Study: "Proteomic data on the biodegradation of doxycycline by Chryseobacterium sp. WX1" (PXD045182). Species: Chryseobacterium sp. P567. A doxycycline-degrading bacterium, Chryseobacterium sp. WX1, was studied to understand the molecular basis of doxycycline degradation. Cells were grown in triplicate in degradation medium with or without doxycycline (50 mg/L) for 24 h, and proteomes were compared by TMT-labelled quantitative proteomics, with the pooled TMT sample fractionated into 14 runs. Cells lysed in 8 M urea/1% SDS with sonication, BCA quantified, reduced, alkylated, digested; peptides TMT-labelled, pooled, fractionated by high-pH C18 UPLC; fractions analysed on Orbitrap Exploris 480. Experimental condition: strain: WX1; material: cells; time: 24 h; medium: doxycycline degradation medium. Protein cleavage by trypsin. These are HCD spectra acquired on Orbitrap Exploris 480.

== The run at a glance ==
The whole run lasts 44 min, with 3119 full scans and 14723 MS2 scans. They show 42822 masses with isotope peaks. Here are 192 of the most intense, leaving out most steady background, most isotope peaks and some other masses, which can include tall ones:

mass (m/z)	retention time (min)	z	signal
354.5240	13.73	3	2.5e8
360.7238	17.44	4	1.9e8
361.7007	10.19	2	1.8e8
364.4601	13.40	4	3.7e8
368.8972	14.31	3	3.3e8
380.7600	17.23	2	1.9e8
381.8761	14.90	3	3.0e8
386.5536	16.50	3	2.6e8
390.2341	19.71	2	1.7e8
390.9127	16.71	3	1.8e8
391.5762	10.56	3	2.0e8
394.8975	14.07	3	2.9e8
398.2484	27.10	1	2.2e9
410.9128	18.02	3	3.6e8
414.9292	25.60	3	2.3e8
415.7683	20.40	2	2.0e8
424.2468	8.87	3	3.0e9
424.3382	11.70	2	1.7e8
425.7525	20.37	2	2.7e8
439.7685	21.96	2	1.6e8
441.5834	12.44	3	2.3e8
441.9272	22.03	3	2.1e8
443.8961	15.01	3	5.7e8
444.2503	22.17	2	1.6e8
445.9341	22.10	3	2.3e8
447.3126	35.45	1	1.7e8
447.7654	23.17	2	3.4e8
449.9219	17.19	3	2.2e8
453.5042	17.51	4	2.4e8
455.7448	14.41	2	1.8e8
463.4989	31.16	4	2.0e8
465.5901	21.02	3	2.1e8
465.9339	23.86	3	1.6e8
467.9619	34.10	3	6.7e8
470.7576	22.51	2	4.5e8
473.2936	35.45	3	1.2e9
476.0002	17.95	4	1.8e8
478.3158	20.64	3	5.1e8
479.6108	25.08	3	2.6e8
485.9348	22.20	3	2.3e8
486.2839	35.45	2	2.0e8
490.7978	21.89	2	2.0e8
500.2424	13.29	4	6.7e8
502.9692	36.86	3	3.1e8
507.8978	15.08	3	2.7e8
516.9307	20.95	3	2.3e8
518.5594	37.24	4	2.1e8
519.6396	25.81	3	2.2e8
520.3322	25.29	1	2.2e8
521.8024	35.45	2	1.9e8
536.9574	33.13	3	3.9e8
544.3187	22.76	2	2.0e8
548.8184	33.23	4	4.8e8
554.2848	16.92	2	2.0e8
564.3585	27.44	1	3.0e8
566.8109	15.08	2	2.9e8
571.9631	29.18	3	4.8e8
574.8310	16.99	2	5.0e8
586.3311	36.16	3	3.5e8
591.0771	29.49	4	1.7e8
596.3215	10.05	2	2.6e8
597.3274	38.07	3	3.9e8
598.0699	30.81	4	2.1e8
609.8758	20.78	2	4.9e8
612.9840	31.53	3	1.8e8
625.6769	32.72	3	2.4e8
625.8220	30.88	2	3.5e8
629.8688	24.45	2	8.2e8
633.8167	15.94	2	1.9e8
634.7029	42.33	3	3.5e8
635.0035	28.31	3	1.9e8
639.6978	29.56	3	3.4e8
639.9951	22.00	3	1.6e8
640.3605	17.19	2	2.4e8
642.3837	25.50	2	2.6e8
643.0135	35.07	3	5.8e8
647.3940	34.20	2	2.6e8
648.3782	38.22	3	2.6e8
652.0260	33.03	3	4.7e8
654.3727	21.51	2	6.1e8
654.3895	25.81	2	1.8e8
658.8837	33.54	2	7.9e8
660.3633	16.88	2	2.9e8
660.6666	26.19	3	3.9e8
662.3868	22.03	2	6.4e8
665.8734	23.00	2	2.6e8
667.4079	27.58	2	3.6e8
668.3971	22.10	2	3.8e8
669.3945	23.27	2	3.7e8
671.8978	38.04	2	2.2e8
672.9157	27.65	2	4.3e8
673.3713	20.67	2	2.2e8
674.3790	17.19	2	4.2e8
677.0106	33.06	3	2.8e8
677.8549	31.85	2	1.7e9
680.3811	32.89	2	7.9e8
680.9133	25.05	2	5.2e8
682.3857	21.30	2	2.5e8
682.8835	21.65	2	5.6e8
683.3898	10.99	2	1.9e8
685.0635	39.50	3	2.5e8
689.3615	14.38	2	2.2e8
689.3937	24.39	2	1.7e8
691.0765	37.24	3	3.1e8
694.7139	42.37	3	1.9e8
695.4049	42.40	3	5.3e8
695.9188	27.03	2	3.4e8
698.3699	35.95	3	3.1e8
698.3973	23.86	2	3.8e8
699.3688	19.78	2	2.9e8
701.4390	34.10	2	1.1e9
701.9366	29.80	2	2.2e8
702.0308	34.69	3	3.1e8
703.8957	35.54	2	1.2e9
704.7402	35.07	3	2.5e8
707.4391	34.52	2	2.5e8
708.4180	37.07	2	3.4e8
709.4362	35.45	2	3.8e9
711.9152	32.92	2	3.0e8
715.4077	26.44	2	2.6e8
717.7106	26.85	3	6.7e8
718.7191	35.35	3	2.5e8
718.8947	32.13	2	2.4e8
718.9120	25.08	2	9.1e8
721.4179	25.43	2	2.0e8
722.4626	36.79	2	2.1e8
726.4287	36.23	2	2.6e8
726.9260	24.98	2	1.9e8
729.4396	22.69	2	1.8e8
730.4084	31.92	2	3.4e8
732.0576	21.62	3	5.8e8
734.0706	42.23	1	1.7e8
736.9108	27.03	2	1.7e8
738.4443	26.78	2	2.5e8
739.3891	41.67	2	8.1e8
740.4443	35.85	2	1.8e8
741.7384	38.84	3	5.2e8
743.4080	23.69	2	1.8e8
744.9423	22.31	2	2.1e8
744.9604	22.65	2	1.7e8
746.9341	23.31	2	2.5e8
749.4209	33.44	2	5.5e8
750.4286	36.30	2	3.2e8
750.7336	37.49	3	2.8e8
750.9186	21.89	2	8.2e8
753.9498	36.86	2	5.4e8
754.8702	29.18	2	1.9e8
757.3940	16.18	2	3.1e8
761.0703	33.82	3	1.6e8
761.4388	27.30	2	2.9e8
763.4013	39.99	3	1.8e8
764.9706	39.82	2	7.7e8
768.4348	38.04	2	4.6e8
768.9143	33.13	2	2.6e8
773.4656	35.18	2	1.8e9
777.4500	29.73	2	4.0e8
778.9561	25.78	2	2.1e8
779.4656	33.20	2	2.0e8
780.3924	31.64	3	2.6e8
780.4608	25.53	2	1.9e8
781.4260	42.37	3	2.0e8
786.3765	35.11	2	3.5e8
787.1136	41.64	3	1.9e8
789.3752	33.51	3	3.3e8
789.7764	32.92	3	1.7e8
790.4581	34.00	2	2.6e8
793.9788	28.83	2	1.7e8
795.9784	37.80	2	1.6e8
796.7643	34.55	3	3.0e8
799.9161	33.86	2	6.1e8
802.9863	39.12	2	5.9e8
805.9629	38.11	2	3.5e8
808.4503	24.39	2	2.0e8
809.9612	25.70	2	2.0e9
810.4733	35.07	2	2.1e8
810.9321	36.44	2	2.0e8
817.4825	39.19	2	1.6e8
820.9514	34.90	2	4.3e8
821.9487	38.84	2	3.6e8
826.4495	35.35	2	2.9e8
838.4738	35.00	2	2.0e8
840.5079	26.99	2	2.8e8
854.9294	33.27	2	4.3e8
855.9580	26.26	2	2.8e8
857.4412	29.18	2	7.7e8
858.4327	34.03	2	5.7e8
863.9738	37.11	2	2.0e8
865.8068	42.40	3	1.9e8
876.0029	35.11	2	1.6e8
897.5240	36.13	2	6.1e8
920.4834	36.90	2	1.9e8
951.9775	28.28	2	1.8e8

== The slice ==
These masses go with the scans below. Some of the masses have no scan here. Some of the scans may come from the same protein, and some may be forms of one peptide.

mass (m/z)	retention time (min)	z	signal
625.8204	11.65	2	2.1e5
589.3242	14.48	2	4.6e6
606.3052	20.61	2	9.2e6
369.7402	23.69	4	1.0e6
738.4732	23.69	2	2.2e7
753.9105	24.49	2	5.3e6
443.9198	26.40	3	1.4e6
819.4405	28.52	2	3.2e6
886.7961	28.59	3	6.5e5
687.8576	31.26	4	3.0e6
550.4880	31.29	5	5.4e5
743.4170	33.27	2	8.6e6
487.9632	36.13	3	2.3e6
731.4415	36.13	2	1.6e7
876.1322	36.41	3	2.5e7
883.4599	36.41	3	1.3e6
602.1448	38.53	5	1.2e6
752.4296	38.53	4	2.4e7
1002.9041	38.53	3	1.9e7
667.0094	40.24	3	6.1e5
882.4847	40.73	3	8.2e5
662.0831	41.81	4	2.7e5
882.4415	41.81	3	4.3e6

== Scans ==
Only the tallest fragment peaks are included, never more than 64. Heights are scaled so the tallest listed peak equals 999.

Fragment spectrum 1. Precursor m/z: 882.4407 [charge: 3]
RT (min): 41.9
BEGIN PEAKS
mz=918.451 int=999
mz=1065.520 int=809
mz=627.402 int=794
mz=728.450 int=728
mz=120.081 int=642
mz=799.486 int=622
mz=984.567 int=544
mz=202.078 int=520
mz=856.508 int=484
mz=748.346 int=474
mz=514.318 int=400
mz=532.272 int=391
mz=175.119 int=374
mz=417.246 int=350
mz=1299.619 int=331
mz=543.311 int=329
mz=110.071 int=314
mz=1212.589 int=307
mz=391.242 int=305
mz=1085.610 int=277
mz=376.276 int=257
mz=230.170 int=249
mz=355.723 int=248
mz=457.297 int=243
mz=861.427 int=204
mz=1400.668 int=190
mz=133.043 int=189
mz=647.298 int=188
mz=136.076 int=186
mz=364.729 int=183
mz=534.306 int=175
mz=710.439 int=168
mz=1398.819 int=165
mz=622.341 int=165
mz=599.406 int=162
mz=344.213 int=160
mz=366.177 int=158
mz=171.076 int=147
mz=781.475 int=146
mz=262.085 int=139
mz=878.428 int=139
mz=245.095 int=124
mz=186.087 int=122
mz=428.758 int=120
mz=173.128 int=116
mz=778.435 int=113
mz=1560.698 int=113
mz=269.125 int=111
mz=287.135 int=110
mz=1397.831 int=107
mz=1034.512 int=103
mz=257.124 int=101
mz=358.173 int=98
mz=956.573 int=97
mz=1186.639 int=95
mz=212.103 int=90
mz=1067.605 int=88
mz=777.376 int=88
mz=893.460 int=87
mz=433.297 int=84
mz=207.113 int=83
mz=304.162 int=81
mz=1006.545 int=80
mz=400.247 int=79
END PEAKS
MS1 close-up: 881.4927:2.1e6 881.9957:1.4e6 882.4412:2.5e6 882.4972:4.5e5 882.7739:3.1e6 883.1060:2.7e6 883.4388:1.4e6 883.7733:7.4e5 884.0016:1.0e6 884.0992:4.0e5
Ions assigned: y1 +R at 175.119 | y2 +E at 304.162 | y3 +L at 417.246 | y4 +D at 532.272 | y5 +D at 647.298 | y6 +T at 748.346 | y7 +L at 861.427 | y8 +G at 918.451 | y9 +F at 1065.520 | y10 +F at 1212.589 | y11 +S at 1299.619 | y12 +T at 1400.668 | y13 +C[Carbamidomethyl] at 1560.698 | b1 +[TMT6plex]-N at 344.213 | b2 +I at 457.297 | b3 +G at 514.318 | b4 +I at 627.402 | b5 +T at 728.450 | b6 +A at 799.486 | b7 +G at 856.508 | b8 +Q at 984.567 | b9 +T at 1085.610 | y2-NH3 at 287.135 | b5-H2O at 710.439 | b6-H2O at 781.475 | b9-H2O at 1067.605 | a4 at 599.406 | a8 at 956.573 | internal GQ at 186.087 | internal AGQ at 257.124 | internal TC[Carbamidomethyl] at 262.085 | internal TAGQ at 358.173 | immonium F at 120.081 | immonium C(cam) at 133.043 | intact tag at 230.170
Leading candidate: [TMT6plex]-NIGITAGQTC[Carbamidomethyl]TSFFGLTDDLER, probability 0.99
From: Uncharacterized protein (EU348_03280, A0A411DIZ5, Chryseobacterium indologenes)

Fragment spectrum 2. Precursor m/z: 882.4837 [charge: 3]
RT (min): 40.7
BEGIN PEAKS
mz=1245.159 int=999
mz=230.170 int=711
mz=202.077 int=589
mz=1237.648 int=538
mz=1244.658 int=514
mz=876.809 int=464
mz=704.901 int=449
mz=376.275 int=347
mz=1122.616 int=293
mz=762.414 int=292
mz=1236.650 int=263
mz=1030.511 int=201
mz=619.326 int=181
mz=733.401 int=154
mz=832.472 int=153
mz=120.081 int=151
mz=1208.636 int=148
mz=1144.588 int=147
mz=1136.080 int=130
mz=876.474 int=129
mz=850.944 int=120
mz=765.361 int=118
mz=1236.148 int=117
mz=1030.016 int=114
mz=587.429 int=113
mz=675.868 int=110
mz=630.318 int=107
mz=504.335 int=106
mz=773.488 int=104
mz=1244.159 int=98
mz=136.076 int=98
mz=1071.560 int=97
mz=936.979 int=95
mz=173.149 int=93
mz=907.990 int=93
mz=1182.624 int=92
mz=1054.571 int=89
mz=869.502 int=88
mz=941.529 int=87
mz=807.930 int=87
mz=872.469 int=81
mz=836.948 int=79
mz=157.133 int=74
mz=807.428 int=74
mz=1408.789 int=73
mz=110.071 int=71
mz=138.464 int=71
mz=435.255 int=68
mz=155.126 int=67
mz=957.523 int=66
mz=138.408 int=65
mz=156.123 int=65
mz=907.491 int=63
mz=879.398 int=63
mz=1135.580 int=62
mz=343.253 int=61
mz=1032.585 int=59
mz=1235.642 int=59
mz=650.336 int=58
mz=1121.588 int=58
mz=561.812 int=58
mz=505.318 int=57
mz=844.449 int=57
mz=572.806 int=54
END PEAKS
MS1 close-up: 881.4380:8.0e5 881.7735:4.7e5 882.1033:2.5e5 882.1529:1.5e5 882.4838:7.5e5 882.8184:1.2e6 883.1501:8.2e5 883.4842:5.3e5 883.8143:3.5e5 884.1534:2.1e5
Ions assigned: none
Leading candidate: not identified

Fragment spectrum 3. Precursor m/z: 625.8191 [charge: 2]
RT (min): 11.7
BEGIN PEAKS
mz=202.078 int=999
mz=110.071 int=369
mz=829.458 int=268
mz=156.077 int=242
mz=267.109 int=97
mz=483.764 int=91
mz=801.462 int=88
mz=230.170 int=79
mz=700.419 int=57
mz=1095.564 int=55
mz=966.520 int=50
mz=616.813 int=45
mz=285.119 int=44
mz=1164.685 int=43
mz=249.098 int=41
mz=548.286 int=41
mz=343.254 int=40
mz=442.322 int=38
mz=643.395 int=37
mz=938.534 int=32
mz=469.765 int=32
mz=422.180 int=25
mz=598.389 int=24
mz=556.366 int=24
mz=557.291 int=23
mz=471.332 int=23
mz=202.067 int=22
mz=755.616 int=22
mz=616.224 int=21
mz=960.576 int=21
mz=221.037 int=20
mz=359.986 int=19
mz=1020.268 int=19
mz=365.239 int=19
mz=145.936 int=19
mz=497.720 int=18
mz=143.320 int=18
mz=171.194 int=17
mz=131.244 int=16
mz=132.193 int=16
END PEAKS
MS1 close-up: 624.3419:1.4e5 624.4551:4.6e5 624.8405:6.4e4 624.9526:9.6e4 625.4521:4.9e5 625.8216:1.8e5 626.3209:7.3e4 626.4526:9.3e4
Ions assigned: y1 +H at 156.077 | y2 +E at 285.119 | y3 +H at 422.180 | b1 +[TMT6plex]-L at 343.254 | b2 +V at 442.322 | b3 +N at 556.366 | b4 +S at 643.395 | b5 +G at 700.419 | b6 +E at 829.458 | b7 +H at 966.520 | b7(2+) at 483.764 | b8 +E at 1095.564 | b8(2+) at 548.286 | y2-H2O at 267.109 | a6 at 801.462 | p-H2O(2+) at 616.813 | immonium H at 110.071 | intact tag at 230.170
Leading candidate: [TMT6plex]-LVNSGEHEH, probability 0.98
From: Efflux RND transporter periplasmic adaptor subunit (EU348_12645, A0A411DNW3, Chryseobacterium indologenes)

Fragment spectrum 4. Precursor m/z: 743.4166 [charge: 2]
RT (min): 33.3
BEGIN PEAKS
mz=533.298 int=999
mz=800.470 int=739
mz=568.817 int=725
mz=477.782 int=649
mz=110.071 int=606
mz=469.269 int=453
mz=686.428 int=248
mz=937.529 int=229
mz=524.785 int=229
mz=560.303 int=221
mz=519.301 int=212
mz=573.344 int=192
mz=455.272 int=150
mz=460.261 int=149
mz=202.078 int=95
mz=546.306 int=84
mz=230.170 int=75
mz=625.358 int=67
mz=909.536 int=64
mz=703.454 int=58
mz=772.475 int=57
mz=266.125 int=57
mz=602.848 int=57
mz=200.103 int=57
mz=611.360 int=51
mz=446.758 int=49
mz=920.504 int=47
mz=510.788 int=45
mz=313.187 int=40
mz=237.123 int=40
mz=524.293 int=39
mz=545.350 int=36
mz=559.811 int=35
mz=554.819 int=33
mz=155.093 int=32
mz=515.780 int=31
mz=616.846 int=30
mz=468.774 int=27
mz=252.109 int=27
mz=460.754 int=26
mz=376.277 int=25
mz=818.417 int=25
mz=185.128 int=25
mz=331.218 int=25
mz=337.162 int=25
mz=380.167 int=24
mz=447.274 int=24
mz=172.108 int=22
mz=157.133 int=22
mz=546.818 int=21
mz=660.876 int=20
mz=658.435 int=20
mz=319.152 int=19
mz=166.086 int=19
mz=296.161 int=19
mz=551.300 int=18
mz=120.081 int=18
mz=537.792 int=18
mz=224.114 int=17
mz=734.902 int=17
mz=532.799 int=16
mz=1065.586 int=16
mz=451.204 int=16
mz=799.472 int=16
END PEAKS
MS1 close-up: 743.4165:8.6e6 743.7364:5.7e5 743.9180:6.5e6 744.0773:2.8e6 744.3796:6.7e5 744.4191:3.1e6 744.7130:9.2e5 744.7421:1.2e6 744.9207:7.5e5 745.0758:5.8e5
Ions assigned: y1 +F at 166.086 | y2 +A at 237.123 | b1 +[TMT6plex]-T at 331.218 | b2 +E at 460.261 | b3 +I at 573.344 | b4 +I at 686.428 | b5 +N at 800.470 | b6 +H at 937.529 | b6(2+) at 469.269 | b7 +Q at 1065.586 | b7(2+) at 533.298 | b8(2+) +A at 568.817 | b9(2+) +I at 625.358 | b10(2+) +A at 660.876 | b6-NH3 at 920.504 | b6-NH3(2+) at 460.754 | b7-H2O(2+) at 524.293 | b7-NH3(2+) at 524.785 | b8-H2O(2+) at 559.811 | b8-NH3(2+) at 560.303 | b9-NH3(2+) at 616.846 | a3 at 545.350 | a4 at 658.435 | a5 at 772.475 | a6 at 909.536 | p-NH3(2+) at 734.902 | internal AI-CO at 157.133 | internal QA-CO at 172.108 | internal AI at 185.128 | internal QA at 200.103 | internal NH-CO at 224.114 | internal NH at 252.109 | internal HQ at 266.125 | internal QAI at 313.187 | internal HQA at 337.162 | internal NHQ at 380.167 | internal NHQA at 451.204 | immonium H at 110.071 | immonium F at 120.081 | intact tag at 230.170
Leading candidate: [TMT6plex]-TEIINHQAIAF, probability 0.99
From: Cyclohex-1-ene-1-carbonyl-CoA dehydrogenase (EU348_08455, A0A411DLF9, Chryseobacterium indologenes)

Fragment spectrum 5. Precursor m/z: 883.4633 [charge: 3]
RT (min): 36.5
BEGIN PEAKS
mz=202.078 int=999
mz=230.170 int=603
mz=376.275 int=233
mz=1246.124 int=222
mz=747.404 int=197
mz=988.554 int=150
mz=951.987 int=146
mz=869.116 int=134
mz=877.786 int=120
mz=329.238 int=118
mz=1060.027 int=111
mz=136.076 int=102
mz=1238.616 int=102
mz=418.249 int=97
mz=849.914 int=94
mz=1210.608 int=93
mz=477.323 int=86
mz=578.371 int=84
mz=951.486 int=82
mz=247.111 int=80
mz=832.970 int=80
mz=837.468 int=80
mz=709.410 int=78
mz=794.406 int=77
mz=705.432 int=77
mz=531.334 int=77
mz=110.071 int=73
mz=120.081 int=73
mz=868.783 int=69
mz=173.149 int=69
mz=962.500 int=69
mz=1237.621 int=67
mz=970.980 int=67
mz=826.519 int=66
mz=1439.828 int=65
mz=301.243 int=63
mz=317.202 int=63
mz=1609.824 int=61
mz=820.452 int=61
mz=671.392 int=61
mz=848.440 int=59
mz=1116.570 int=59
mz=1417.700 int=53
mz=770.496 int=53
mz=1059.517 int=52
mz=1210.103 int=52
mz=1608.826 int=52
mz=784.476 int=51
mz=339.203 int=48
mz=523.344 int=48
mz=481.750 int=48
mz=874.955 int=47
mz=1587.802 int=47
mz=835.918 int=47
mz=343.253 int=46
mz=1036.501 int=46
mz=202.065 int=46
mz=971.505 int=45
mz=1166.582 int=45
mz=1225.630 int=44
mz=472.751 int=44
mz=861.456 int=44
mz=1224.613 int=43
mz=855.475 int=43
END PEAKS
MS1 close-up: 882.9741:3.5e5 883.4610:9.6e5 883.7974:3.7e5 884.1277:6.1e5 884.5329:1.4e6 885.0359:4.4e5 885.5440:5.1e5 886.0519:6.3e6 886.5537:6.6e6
Ions assigned: y1 +K[TMT6plex] at 376.275 | y2 +T at 477.323 | y3 +T at 578.371 | y4 +M at 709.410 | y5 +Q at 837.468 | y10 at 1417.700 | y12 +AV at 1587.802 | y12(2+) at 794.406 | y15(2+) +NTV at 951.486 | y17(2+) +TD at 1059.517 | y19(2+) +TI at 1166.582 | b1 +[TMT6plex]-S at 317.202 | b2 +T at 418.249 | b3 +I at 531.334 | b5 +TD at 747.404 | b6 +N at 861.456 | b7 +T at 962.500 | p-NH3(3+) at 877.786 | intact tag at 230.170 | y15(2+)+i at 951.987 | y17(2+)+i at 1060.027
Leading candidate: [TMT6plex]-STITDNTVAVQGMEIQMTTK[TMT6plex] + a sodium ion in place of a proton (+21.982 Da) (site open), probability 0.90
From: DUF4292 domain-containing protein (EU348_05575, A0A411DJZ7, Chryseobacterium indologenes)

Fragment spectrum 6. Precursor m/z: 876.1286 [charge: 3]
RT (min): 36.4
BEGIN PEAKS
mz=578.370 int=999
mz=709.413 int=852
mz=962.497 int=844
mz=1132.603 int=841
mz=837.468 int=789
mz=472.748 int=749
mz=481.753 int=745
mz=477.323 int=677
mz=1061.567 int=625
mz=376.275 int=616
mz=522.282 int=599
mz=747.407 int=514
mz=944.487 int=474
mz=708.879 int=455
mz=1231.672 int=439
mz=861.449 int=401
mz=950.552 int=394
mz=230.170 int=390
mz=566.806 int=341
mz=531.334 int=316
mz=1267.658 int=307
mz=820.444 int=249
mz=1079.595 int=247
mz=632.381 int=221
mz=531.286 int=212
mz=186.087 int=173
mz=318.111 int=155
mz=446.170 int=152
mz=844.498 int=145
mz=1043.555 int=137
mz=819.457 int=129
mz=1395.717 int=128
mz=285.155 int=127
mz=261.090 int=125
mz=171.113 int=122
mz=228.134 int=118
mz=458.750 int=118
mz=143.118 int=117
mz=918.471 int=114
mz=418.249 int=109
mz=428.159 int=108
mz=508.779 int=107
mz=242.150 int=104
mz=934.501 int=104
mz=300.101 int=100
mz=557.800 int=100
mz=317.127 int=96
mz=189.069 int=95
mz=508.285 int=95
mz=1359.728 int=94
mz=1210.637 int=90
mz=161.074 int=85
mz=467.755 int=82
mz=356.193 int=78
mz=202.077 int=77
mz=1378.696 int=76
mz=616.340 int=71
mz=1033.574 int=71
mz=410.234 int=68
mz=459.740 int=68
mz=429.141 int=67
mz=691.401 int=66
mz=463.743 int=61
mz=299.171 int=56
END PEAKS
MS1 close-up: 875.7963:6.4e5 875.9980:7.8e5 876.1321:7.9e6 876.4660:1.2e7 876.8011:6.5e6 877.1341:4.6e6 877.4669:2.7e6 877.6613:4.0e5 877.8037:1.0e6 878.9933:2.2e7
Against scan 5, the neutral mass is about 22.00 Da lighter. Shared peaks include scan 5's b5, b6, b7, y1, y2, y3, y4 and y5. Moved by the same mass: scan 5's y10 to 1395.717.
Ions assigned: y1 +K[TMT6plex] at 376.275 | y2 +T at 477.323 | y3 +T at 578.370 | y4 +M at 709.413 | y5 +Q at 837.468 | y6 +I at 950.552 | y7 +E at 1079.595 | y8 +M at 1210.637 | y9 +G at 1267.658 | y10 +Q at 1395.717 | b2 +[TMT6plex]-ST at 418.249 | b3 +I at 531.334 | b4 +T at 632.381 | b5 +D at 747.407 | b6 +N at 861.449 | b7 +T at 962.497 | b8 +V at 1061.567 | b9 +A at 1132.603 | b10 +V at 1231.672 | b11 +Q at 1359.728 | y4-H2O at 691.401 | y5-H2O at 819.457 | y5-NH3 at 820.444 | y5-H2O(2+) at 410.234 | y10-NH3 at 1378.696 | b7-H2O at 944.487 | b8-H2O at 1043.555 | a7 at 934.501 | a8 at 1033.574 | internal VA-CO at 143.118 | internal GM-CO at 161.074 | internal VA at 171.113 | internal QG at 186.087 | internal GM at 189.069 | internal VQ at 228.134 | internal IQ at 242.150 | internal ME at 261.090 | internal VQG at 285.155 | internal AVQ at 299.171 | internal GME-H2O at 300.101 | internal QGM at 317.127 | internal GME at 318.111 | internal AVQG at 356.193 | internal QGME at 446.170 | intact tag at 230.170
Leading candidate: [TMT6plex]-STITDNTVAVQGMEIQMTTK[TMT6plex], probability 0.99
From: DUF4292 domain-containing protein (EU348_05575, A0A411DJZ7, Chryseobacterium indologenes)

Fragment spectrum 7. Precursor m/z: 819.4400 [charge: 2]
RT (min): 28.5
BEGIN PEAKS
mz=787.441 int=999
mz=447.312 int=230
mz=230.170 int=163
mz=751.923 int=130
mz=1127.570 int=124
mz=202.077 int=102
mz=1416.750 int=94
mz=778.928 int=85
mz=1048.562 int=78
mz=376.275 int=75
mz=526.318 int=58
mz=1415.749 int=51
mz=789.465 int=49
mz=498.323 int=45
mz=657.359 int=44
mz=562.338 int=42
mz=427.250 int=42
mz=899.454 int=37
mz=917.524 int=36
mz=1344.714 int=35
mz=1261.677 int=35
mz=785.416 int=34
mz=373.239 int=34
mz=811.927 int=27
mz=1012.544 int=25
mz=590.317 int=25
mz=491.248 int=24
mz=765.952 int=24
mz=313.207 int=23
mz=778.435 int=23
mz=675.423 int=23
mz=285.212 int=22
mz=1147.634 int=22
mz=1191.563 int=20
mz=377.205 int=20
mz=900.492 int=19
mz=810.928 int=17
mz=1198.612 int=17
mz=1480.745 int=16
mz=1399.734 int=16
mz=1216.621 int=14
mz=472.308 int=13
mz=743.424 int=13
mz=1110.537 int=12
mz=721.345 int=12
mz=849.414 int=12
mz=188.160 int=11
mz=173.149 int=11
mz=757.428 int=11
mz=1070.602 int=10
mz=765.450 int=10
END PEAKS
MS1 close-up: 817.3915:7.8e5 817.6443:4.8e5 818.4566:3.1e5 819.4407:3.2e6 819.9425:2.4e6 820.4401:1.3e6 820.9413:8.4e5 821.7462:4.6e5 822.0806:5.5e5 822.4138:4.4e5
Ions assigned: y1 +K[TMT6plex] at 376.275 | y2 +A at 447.312 | y3 +D at 562.338 | y4 +L at 675.423 | y5 +N at 789.465 | y6 +Q at 917.524 | y7 +M at 1048.562 | y8 +V at 1147.634 | y9 +N at 1261.677 | b1 +[TMT6plex]-M[Oxidation] at 377.205 | b2 +N at 491.248 | b3 +V at 590.317 | b5 +MQ at 849.414 | b8 +NLD at 1191.563 | y6-NH3 at 900.492 | b2-CH4SO at 427.250 | b3-CH4SO at 526.318 | b4-CH4SO at 657.359 | b5-CH4SO at 785.416 | b6-CH4SO at 899.454 | b7-CH4SO at 1012.544 | b8-CH4SO at 1127.570 | b9-CH4SO at 1198.612 | p-CH4SO(2+) at 787.441 | p-NH3(2+) at 810.928 | intact tag at 230.170
Leading candidate: [TMT6plex]-M[Oxidation]NVMQNLDAK[TMT6plex], probability 0.99
From: Ribosomal RNA small subunit methyltransferase H (rsmH, A0A411DSC1, Chryseobacterium indologenes)

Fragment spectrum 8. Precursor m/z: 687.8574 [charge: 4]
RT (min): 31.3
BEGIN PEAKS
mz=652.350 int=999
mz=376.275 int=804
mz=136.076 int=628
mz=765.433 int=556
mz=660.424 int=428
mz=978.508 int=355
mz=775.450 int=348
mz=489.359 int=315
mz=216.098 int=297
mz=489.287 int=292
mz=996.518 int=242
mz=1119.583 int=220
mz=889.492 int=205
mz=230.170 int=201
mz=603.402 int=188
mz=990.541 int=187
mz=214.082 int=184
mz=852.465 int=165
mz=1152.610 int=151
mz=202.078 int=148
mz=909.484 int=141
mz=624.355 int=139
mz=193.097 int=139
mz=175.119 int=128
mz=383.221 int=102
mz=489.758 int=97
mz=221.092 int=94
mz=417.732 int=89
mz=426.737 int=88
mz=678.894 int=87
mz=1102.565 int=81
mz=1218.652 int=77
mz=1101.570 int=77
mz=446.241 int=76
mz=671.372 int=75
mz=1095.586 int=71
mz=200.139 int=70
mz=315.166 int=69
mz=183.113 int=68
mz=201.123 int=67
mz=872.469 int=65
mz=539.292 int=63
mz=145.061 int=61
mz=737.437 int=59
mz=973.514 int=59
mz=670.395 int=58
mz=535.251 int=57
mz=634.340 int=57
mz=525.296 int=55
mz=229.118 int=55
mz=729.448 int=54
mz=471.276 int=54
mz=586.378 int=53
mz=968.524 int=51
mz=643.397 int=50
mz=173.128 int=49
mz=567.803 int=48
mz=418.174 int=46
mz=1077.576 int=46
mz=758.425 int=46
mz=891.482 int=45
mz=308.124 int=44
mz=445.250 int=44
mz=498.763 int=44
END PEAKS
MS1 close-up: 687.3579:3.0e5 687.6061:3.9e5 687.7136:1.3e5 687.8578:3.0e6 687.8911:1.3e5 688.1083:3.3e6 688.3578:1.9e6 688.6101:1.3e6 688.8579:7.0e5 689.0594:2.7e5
Ions assigned: y1 +K[TMT6plex] at 376.275 | y2 +L at 489.359 | y3 +N at 603.402 | y4 +G at 660.424 | y5 +N[Deamidated] at 775.450 | y6 +N at 889.492 | y6(2+) at 445.250 | y7 +T at 990.541 | y8 +E at 1119.583 | y9 +V at 1218.652 | b3 +[TMT6plex]-GTT at 489.287 | b4 +Y at 652.350 | b5 +L at 765.433 | b6 +S at 852.465 | b7 +G at 909.484 | b8 +S at 996.518 | b9 +V at 1095.586 | b10 +G at 1152.610 | y3-NH3 at 586.378 | y4-NH3 at 643.397 | y5-NH3 at 758.425 | y6-NH3 at 872.469 | y7-NH3 at 973.514 | y8-H2O at 1101.570 | y8-NH3 at 1102.565 | b3-H2O at 471.276 | b4-H2O at 634.340 | b7-H2O at 891.482 | b8-H2O at 978.508 | b9-H2O at 1077.576 | a4 at 624.355 | a5 at 737.437 | a8 at 968.524 | internal SG at 145.061 | internal LS-CO at 173.128 | internal LS-H2O at 183.113 | internal GY-CO at 193.097 | internal LS at 201.123 | internal SQ at 216.098 | internal GY at 221.092 | internal VE at 229.118 | internal GYS at 308.124 | internal SQV at 315.166 | immonium Y at 136.076 | intact tag at 230.170
Leading candidate: [TMT6plex]-GTTYLSGSVGYSQVETNN[Deamidated]GNLK[TMT6plex], probability 0.99
From: Porin family protein (EU348_02495, A0A411DI92, Chryseobacterium indologenes)

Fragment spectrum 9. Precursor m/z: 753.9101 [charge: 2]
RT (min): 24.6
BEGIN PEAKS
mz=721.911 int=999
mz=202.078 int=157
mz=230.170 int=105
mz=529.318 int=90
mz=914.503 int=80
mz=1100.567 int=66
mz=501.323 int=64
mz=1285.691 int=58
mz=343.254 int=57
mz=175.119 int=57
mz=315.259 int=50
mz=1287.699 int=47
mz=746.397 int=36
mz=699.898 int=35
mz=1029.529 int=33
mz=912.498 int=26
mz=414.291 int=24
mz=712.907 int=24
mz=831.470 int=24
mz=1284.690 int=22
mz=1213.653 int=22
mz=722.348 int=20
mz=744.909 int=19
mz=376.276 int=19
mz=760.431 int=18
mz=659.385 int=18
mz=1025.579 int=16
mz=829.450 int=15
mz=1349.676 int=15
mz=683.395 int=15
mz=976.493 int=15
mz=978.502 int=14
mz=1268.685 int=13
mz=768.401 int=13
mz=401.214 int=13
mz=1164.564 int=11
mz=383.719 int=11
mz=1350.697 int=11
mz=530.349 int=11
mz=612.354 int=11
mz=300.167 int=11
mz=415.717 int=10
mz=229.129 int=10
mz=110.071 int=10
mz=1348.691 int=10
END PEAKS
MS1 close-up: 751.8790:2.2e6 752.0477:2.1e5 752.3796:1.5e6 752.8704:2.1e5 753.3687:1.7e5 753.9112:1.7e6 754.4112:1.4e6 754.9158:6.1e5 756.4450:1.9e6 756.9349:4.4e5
Ions assigned: y1 +R at 175.119 | y6 at 659.385 | y7 +T at 760.431 | y8 +A at 831.470 | y9 +M[Oxidation] at 978.502 | y11 +AD at 1164.564 | b1 +[TMT6plex]-L at 343.254 | b2 +A at 414.291 | b3 +D at 529.318 | b7 at 976.493 | y2-NH3 at 229.129 | y3-NH3 at 300.167 | y4-NH3 at 401.214 | y9-CH4SO at 914.503 | y10-CH4SO at 1029.529 | y11-CH4SO at 1100.567 | b4-CH4SO at 612.354 | b5-CH4SO at 683.395 | b7-CH4SO at 912.498 | b8-CH4SO at 1025.579 | a1 at 315.259 | a3 at 501.323 | p-CH4SO(2+) at 721.911 | p-H2O(2+) at 744.909 | intact tag at 230.170
Leading candidate: [TMT6plex]-LADM[Oxidation]ATQITAAR, probability 0.99
From: Cyclohex-1-ene-1-carbonyl-CoA dehydrogenase (EU348_08455, A0A411DLF9, Chryseobacterium indologenes)

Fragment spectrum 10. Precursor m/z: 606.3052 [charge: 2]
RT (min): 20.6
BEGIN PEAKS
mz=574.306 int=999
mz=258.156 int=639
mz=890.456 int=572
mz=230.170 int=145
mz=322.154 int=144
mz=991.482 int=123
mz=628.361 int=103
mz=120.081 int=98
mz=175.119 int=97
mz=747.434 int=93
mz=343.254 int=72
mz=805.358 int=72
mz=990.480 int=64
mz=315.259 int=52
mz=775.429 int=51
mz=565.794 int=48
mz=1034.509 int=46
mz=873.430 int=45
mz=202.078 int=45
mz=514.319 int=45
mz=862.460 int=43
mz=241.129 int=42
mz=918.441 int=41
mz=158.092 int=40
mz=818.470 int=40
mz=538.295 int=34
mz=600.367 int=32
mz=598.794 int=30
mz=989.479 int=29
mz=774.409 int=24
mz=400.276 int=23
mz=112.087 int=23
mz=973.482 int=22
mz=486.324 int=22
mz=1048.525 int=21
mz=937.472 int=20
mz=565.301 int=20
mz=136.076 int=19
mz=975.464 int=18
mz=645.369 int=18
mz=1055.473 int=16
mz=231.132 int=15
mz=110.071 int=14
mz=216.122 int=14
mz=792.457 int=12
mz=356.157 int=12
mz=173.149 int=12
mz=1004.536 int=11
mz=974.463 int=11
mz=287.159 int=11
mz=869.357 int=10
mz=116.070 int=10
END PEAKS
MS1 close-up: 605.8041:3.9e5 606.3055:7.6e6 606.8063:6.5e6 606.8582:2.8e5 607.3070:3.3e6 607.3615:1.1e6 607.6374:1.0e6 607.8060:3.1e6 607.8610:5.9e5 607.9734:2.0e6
Ions assigned: y1 +R at 175.119 | y2 +M[Oxidation] at 322.154 | y7 at 869.357 | b1 +[TMT6plex]-L at 343.254 | b2 +G at 400.276 | b3 +N at 514.319 | b4 +N at 628.361 | b5 +F at 775.429 | b6 +D at 890.456 | y1-NH3 at 158.092 | y2-CH4SO at 258.156 | y7-CH4SO at 805.358 | b6-NH3 at 873.430 | a1 at 315.259 | a3 at 486.324 | a4 at 600.367 | a5 at 747.434 | a6 at 862.460 | p-CH4SO(2+) at 574.306 | immonium R-NH3 at 112.087 | immonium F at 120.081 | intact tag at 230.170
Leading candidate: [TMT6plex]-LGNNFDM[Oxidation]R, probability 0.99
From: Insulinase family protein (EU348_21315, A0A411DTD9, Chryseobacterium indologenes)

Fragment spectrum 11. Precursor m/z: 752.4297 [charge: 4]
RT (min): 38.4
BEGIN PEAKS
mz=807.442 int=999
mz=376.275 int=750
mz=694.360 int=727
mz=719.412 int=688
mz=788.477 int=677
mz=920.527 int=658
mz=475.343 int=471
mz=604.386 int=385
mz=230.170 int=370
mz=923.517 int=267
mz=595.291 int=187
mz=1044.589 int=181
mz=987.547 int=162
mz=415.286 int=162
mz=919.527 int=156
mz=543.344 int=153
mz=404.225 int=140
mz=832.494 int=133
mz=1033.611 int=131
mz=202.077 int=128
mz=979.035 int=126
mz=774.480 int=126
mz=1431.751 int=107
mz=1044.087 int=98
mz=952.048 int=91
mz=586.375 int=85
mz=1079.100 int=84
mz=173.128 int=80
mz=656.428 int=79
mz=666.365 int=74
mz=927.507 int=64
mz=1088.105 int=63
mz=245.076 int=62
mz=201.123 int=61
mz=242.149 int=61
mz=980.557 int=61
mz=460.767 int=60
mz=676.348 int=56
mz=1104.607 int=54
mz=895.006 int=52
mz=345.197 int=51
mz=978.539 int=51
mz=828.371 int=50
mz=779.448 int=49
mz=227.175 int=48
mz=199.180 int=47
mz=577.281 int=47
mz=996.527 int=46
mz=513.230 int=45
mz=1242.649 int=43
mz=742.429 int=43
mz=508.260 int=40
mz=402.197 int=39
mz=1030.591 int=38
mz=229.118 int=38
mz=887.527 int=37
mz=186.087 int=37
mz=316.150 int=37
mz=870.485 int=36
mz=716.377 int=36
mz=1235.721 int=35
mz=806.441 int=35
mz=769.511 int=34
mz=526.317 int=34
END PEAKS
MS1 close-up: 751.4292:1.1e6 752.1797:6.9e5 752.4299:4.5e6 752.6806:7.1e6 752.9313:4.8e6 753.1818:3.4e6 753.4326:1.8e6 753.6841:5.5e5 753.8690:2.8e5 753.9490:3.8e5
Ions assigned: y1 +K[TMT6plex] at 376.275 | y2 +V at 475.343 | y3 +E at 604.386 | y4 +D at 719.412 | y5 +L at 832.494 | y6 +S at 919.527 | y8 +GQ at 1104.607 | y11 +PTE at 1431.751 | y11(2+) at 716.377 | y12(2+) +K[TMT6plex] at 895.006 | y13(2+) +G at 923.517 | y14(2+) +Q at 987.547 | y15(2+) +L at 1044.087 | b1 +[TMT6plex]-D at 345.197 | b2 +Y at 508.260 | b3 +S at 595.291 | b4 +V at 694.360 | b5 +L at 807.442 | b6 +L at 920.527 | b7 +L at 1033.611 | b10(2+) +QGK[TMT6plex] at 788.477 | b12(2+) +PT at 887.527 | b13(2+) +E at 952.048 | b14(2+) +G at 980.557 | b15(2+) +Q at 1044.589 | b16(2+) +S at 1088.105 | y3-H2O at 586.375 | y14-H2O(2+) at 978.539 | y14-NH3(2+) at 979.035 | b3-H2O at 577.281 | b4-H2O at 676.348 | b16-H2O(2+) at 1079.100 | a4 at 666.365 | a5 at 779.448 | internal SL-CO at 173.128 | internal QG at 186.087 | internal LL-CO at 199.180 | internal SL at 201.123 | internal LL at 227.175 | internal LD at 229.118 | internal LQ at 242.149 | internal DE at 245.076 | internal SLD at 316.150 | internal GK[TMT6plex] at 415.286 | internal PTEGQ at 513.230 | internal QGK[TMT6plex] at 543.344 | internal LQGK[TMT6plex] at 656.428 | intact tag at 230.170
Leading candidate: [TMT6plex]-DYSVLLLQGK[TMT6plex]PTEGQSLDEVK[TMT6plex], probability 0.99
From: Insulinase family protein (EU348_21315, A0A411DTD9, Chryseobacterium indologenes)

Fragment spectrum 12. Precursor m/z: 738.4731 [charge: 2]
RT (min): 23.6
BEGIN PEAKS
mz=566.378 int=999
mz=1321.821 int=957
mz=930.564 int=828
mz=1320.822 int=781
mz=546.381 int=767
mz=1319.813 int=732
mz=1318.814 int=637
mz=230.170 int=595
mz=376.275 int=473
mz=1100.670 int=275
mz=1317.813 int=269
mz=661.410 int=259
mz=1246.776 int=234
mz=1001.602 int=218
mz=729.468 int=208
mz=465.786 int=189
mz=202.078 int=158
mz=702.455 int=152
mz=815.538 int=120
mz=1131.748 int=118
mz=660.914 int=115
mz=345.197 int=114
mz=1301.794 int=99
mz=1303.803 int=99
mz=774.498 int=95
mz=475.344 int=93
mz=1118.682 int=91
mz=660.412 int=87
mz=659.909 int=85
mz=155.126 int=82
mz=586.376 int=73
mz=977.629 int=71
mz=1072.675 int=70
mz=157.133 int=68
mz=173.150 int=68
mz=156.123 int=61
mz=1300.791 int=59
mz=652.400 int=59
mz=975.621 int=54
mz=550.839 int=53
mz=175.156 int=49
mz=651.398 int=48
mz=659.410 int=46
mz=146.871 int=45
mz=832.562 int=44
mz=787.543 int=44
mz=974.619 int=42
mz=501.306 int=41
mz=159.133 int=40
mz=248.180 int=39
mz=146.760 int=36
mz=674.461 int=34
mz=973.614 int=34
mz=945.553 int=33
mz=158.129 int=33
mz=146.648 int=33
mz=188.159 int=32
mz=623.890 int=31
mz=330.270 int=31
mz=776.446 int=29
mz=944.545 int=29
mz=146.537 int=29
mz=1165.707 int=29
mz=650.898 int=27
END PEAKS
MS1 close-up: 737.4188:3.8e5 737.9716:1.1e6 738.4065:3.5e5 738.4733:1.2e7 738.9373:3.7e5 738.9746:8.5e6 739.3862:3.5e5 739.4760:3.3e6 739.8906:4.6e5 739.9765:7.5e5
Ions assigned: y1 +K[TMT6plex] at 376.275 | y2 +V at 475.344 | y3 +A at 546.381 | y4 +D at 661.410 | y5 +L at 774.498 | y6 +K[TMT6plex] at 1131.748 | y6(2+) at 566.378 | b1 +[TMT6plex]-D at 345.197 | b2 +K[TMT6plex] at 702.455 | b3 +L at 815.538 | b4 +D at 930.564 | b4(2+) at 465.786 | b5 +A at 1001.602 | b5(2+) at 501.306 | b6 +V at 1100.670 | b6(2+) at 550.839 | a2 at 674.461 | a3 at 787.543 | a5 at 973.614 | a6 at 1072.675 | p-H2O(2+) at 729.468 | internal K[TMT6plex]LD at 586.376 | intact tag at 230.170
Leading candidate: [TMT6plex]-DK[TMT6plex]LDAVK[TMT6plex], probability 0.99
From: DUF4292 domain-containing protein (EU348_05575, A0A411DJZ7, Chryseobacterium indologenes)

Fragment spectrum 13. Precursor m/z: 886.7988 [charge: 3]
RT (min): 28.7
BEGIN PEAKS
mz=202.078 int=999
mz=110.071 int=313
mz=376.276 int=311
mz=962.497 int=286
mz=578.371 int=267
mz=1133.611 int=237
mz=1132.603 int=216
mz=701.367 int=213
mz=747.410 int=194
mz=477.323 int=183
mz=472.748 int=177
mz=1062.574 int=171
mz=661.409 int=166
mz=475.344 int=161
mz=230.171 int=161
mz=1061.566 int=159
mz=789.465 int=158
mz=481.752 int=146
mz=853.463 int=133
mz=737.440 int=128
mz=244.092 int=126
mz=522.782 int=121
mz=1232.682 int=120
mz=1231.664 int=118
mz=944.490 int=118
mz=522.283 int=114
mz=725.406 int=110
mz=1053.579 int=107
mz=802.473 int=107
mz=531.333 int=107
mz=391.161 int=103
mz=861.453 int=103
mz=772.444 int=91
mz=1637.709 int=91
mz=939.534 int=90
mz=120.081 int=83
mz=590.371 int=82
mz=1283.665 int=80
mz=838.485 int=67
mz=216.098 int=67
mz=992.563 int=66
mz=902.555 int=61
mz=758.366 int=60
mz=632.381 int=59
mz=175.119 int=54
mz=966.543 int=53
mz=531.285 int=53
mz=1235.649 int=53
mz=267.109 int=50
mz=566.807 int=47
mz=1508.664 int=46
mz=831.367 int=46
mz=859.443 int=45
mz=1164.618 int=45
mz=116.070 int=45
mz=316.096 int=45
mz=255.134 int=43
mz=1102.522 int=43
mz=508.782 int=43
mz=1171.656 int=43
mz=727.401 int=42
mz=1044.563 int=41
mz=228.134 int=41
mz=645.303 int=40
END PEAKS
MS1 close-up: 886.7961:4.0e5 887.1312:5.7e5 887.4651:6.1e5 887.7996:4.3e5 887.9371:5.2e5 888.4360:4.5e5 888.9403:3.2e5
Relative to scan 6, this peptide measures about 32.01 Da heavier. Recurring here: scan 6's b6, b7, b8, b9, b10, y1, y2 and y3.
Ions assigned: y1 +K[TMT6plex] at 376.276 | y2 +T at 477.323 | y3 +T at 578.371 | y4 +M[Oxidation] at 725.406 | y5 +Q at 853.463 | y6 +I at 966.543 | b3 +[TMT6plex]-STI at 531.333 | b4 +T at 632.381 | b5 +D at 747.410 | b6 +N at 861.453 | b7 +T at 962.497 | b8 +V at 1061.566 | b9 +A at 1132.603 | b10 +V at 1231.664 | y4-CH4SO at 661.409 | y5-CH4SO at 789.465 | y6-CH4SO at 902.555 | y9-CH4SO at 1235.649 | b7-H2O at 944.490 | intact tag at 230.171 | b8+i at 1062.574 | b9+i at 1133.611
Leading candidate: [TMT6plex]-STITDNTVAVQGM[Oxidation]EIQM[Oxidation]TTK[TMT6plex], probability 0.99
From: DUF4292 domain-containing protein (EU348_05575, A0A411DJZ7, Chryseobacterium indologenes)

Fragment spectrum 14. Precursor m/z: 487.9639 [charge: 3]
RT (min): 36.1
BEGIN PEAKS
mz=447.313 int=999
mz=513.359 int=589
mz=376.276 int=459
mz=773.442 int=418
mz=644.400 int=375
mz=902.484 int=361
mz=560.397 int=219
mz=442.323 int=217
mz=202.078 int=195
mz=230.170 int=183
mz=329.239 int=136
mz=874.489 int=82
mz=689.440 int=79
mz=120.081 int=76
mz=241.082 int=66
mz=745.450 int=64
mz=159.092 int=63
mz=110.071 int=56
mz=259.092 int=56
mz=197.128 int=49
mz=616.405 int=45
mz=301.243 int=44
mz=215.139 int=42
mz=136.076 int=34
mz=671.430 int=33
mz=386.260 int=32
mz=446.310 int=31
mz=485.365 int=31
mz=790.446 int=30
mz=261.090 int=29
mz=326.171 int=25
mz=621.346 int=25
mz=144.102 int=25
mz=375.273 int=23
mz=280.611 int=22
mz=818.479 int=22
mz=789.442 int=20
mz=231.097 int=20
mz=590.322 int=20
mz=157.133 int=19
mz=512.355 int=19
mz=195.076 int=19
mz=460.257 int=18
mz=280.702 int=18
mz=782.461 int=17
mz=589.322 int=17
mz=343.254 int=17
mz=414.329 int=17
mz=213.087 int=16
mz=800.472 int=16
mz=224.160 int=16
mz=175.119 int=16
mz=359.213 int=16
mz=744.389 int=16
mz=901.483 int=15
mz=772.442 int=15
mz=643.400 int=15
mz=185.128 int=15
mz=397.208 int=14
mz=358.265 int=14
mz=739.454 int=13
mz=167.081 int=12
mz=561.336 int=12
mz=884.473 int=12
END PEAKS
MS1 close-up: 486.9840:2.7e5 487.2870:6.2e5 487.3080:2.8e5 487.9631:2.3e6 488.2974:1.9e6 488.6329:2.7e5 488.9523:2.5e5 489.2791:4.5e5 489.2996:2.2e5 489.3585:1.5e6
Ions assigned: y1 +K[TMT6plex] at 376.276 | y2 +A at 447.313 | y2(2+) at 224.160 | y3 +I at 560.397 | y3(2+) at 280.702 | y4 +E at 689.440 | y5 +E at 818.479 | b1 +[TMT6plex]-V at 329.239 | b2 +L at 442.323 | b3 +A at 513.359 | b4 +M at 644.400 | b5 +E at 773.442 | b6 +E at 902.484 | y1-H2O at 358.265 | y4-H2O at 671.430 | y5-H2O at 800.472 | b6-H2O at 884.473 | a1 at 301.243 | a2 at 414.329 | a3 at 485.365 | a4 at 616.405 | a5 at 745.450 | a6 at 874.489 | internal LA-CO at 157.133 | internal LA at 185.128 | internal EE-CO at 231.097 | internal EE-H2O at 241.082 | internal EE at 259.092 | internal ME at 261.090 | intact tag at 230.170
Leading candidate: [TMT6plex]-VLAMEEIAK[TMT6plex], probability 0.99
From: Cyclohex-1-ene-1-carbonyl-CoA dehydrogenase (EU348_08455, A0A411DLF9, Chryseobacterium indologenes)

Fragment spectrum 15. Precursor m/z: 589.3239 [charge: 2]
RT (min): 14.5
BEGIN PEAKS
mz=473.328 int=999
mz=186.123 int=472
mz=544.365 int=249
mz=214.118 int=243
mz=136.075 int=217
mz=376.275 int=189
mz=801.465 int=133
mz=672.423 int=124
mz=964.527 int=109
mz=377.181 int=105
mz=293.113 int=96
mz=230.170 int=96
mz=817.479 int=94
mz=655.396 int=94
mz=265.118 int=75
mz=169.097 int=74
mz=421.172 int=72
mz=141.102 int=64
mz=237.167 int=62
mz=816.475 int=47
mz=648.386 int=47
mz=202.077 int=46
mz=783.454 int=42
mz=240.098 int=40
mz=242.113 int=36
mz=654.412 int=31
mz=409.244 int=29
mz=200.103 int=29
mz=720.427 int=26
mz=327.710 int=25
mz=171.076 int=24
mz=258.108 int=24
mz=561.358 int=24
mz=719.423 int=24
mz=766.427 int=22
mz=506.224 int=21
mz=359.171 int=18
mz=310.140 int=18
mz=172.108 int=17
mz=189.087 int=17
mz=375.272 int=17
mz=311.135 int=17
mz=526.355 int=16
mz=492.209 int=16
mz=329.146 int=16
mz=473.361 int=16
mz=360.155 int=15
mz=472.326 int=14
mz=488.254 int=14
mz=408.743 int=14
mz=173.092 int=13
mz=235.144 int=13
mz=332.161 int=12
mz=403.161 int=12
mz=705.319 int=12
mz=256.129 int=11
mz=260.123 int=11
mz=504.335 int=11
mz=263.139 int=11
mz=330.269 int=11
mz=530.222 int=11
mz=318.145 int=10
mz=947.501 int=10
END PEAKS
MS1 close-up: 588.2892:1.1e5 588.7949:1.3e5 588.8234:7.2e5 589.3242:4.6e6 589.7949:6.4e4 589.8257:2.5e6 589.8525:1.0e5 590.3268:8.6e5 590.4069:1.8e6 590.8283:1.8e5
Ions assigned: y1 +K[TMT6plex] at 376.275 | y2 +P at 473.328 | y3 +A at 544.365 | y4 +Q at 672.423 | y5 +E at 801.465 | y6 +Y at 964.527 | b2 +NV at 214.118 | b3 +Y at 377.181 | b4 +E at 506.224 | b6 +QA at 705.319 | y3-H2O at 526.355 | y4-H2O at 654.412 | y4-NH3 at 655.396 | y5-H2O at 783.454 | y6-NH3 at 947.501 | b3-H2O at 359.171 | b3-NH3 at 360.155 | a2 at 186.123 | internal AP-CO at 141.102 | internal AP at 169.097 | internal QA-CO at 172.108 | internal QA at 200.103 | internal VY-CO at 235.144 | internal EQ-H2O at 240.098 | internal EQ at 258.108 | internal VY at 263.139 | internal YE-CO at 265.118 | internal YE at 293.113 | internal EQA-H2O at 311.135 | internal EQA at 329.146 | internal YEQ-H2O at 403.161 | internal YEQ at 421.172 | internal YEQA at 492.209 | immonium Y at 136.075 | intact tag at 230.170
Leading candidate: NVYEQAPK[TMT6plex], probability 0.99
From: Insulinase family protein (EU348_21315, A0A411DTD9, Chryseobacterium indologenes)

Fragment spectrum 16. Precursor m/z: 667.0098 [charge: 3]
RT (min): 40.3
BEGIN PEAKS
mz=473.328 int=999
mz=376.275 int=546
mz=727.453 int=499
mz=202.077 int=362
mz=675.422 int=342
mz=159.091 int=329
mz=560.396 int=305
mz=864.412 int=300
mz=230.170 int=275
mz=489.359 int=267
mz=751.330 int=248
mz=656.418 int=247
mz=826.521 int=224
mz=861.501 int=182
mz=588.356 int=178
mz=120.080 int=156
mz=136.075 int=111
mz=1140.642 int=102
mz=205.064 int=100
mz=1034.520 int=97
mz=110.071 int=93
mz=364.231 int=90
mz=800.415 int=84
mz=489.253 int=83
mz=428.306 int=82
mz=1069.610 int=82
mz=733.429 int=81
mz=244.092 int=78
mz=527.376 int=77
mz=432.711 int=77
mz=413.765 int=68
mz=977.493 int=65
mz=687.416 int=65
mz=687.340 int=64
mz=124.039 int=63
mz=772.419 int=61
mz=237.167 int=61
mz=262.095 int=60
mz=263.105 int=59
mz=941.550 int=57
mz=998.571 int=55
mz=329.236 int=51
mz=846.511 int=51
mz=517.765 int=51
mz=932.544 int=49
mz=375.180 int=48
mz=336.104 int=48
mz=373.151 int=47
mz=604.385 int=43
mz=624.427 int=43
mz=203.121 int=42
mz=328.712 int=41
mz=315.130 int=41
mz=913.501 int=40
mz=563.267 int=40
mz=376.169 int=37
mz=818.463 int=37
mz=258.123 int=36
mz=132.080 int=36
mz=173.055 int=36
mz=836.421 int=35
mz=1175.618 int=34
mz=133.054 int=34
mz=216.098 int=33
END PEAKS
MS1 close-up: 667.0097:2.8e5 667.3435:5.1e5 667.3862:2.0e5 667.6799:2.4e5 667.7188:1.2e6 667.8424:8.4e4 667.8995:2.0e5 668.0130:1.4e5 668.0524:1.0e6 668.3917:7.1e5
Ions assigned: y1 +K[TMT6plex] at 376.275 | y2 +P at 473.328 | y2(2+) at 237.167 | y3 +D at 588.356 | y4 +V at 687.416 | y5 +M at 818.463 | b3 +[TMT6plex]-M[Oxidation]GE at 563.267 | b5 +MG at 751.330 | b6 +L at 864.412 | b7 +L at 977.493 | b8 +G at 1034.520 | b6-CH4SO at 800.415 | b7-CH4SO at 913.501 | a6 at 836.421 | internal GM[Oxidation]M at 336.104 | intact tag at 230.170
Leading candidate: [TMT6plex]-M[Oxidation]GEMGLLGM[Oxidation]MVDPK[TMT6plex], probability 0.90; else [TMT6plex]-MGEM[Oxidation]GLLGM[Oxidation]MVDPK[TMT6plex], probability 0.05
Same sequence; the site is what is uncertain.
From: Cyclohex-1-ene-1-carbonyl-CoA dehydrogenase (EU348_08455, A0A411DLF9, Chryseobacterium indologenes)

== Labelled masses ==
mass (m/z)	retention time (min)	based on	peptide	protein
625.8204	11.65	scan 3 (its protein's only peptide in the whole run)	[TMT6plex]-LVNSGEHEH	Efflux RND transporter periplasmic adaptor subunit (A0A411DNW3) (rests on one peptide)
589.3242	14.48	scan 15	NVYEQAPK[TMT6plex]	Insulinase family protein (A0A411DTD9)
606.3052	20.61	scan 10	[TMT6plex]-LGNNFDM[Oxidation]R	Insulinase family protein (A0A411DTD9)
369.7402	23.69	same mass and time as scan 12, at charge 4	[TMT6plex]-DK[TMT6plex]LDAVK[TMT6plex]	DUF4292 domain-containing protein (A0A411DJZ7)
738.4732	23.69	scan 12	[TMT6plex]-DK[TMT6plex]LDAVK[TMT6plex]	DUF4292 domain-containing protein (A0A411DJZ7)
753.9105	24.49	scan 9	[TMT6plex]-LADM[Oxidation]ATQITAAR	Cyclohex-1-ene-1-carbonyl-CoA dehydrogenase (A0A411DLF9)
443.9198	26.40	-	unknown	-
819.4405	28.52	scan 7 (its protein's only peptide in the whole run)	[TMT6plex]-M[Oxidation]NVMQNLDAK[TMT6plex]	rsmH (rests on one peptide)
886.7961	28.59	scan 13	[TMT6plex]-STITDNTVAVQGM[Oxidation]EIQM[Oxidation]TTK[TMT6plex]	DUF4292 domain-containing protein (A0A411DJZ7)
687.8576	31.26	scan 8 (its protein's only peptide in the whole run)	[TMT6plex]-GTTYLSGSVGYSQVETNN[Deamidated]GNLK[TMT6plex]	Porin family protein (A0A411DI92) (rests on one peptide)
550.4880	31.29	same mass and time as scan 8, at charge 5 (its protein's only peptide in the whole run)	[TMT6plex]-GTTYLSGSVGYSQVETNN[Deamidated]GNLK[TMT6plex]	Porin family protein (A0A411DI92) (rests on one peptide)
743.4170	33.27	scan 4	[TMT6plex]-TEIINHQAIAF	Cyclohex-1-ene-1-carbonyl-CoA dehydrogenase (A0A411DLF9)
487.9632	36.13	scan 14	[TMT6plex]-VLAMEEIAK[TMT6plex]	Cyclohex-1-ene-1-carbonyl-CoA dehydrogenase (A0A411DLF9)
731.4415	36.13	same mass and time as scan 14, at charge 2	[TMT6plex]-VLAMEEIAK[TMT6plex]	Cyclohex-1-ene-1-carbonyl-CoA dehydrogenase (A0A411DLF9)
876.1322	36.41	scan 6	[TMT6plex]-STITDNTVAVQGMEIQMTTK[TMT6plex]	DUF4292 domain-containing protein (A0A411DJZ7)
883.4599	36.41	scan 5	[TMT6plex]-STITDNTVAVQGMEIQMTTK[TMT6plex], carrying a sodium ion in place of a proton (+21.982 Da) at an undetermined site	DUF4292 domain-containing protein (A0A411DJZ7)
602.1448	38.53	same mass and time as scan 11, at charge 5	[TMT6plex]-DYSVLLLQGK[TMT6plex]PTEGQSLDEVK[TMT6plex]	Insulinase family protein (A0A411DTD9)
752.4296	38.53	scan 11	[TMT6plex]-DYSVLLLQGK[TMT6plex]PTEGQSLDEVK[TMT6plex]	Insulinase family protein (A0A411DTD9)
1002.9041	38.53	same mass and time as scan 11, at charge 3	[TMT6plex]-DYSVLLLQGK[TMT6plex]PTEGQSLDEVK[TMT6plex]	Insulinase family protein (A0A411DTD9)
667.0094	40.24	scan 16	[TMT6plex]-M[Oxidation]GEMGLLGM[Oxidation]MVDPK[TMT6plex] (site uncertain)	Cyclohex-1-ene-1-carbonyl-CoA dehydrogenase (A0A411DLF9)
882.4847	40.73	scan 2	unknown	-
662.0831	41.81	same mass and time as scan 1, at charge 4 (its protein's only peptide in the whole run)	[TMT6plex]-NIGITAGQTC[Carbamidomethyl]TSFFGLTDDLER	Uncharacterized protein (A0A411DIZ5) (rests on one peptide)
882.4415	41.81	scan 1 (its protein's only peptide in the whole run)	[TMT6plex]-NIGITAGQTC[Carbamidomethyl]TSFFGLTDDLER	Uncharacterized protein (A0A411DIZ5) (rests on one peptide)

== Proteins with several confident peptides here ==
- Scans 4, 9, 14 and 16: 4 peptides of Cyclohex-1-ene-1-carbonyl-CoA dehydrogenase (EU348_08455, A0A411DLF9, Chryseobacterium indologenes). These scans cover residues 45-58, 70-78, 273-283 and 285-296 of its 379 residues.
- Scans 5, 6, 12 and 13: 2 peptides of DUF4292 domain-containing protein (EU348_05575, A0A411DJZ7, Chryseobacterium indologenes). These scans cover residues 54-80 of its 228 residues.
- Scans 10, 11 and 15: 3 peptides of Insulinase family protein (EU348_21315, A0A411DTD9, Chryseobacterium indologenes). These scans cover residues 390-410, 911-918 and 920-927 of its 979 residues.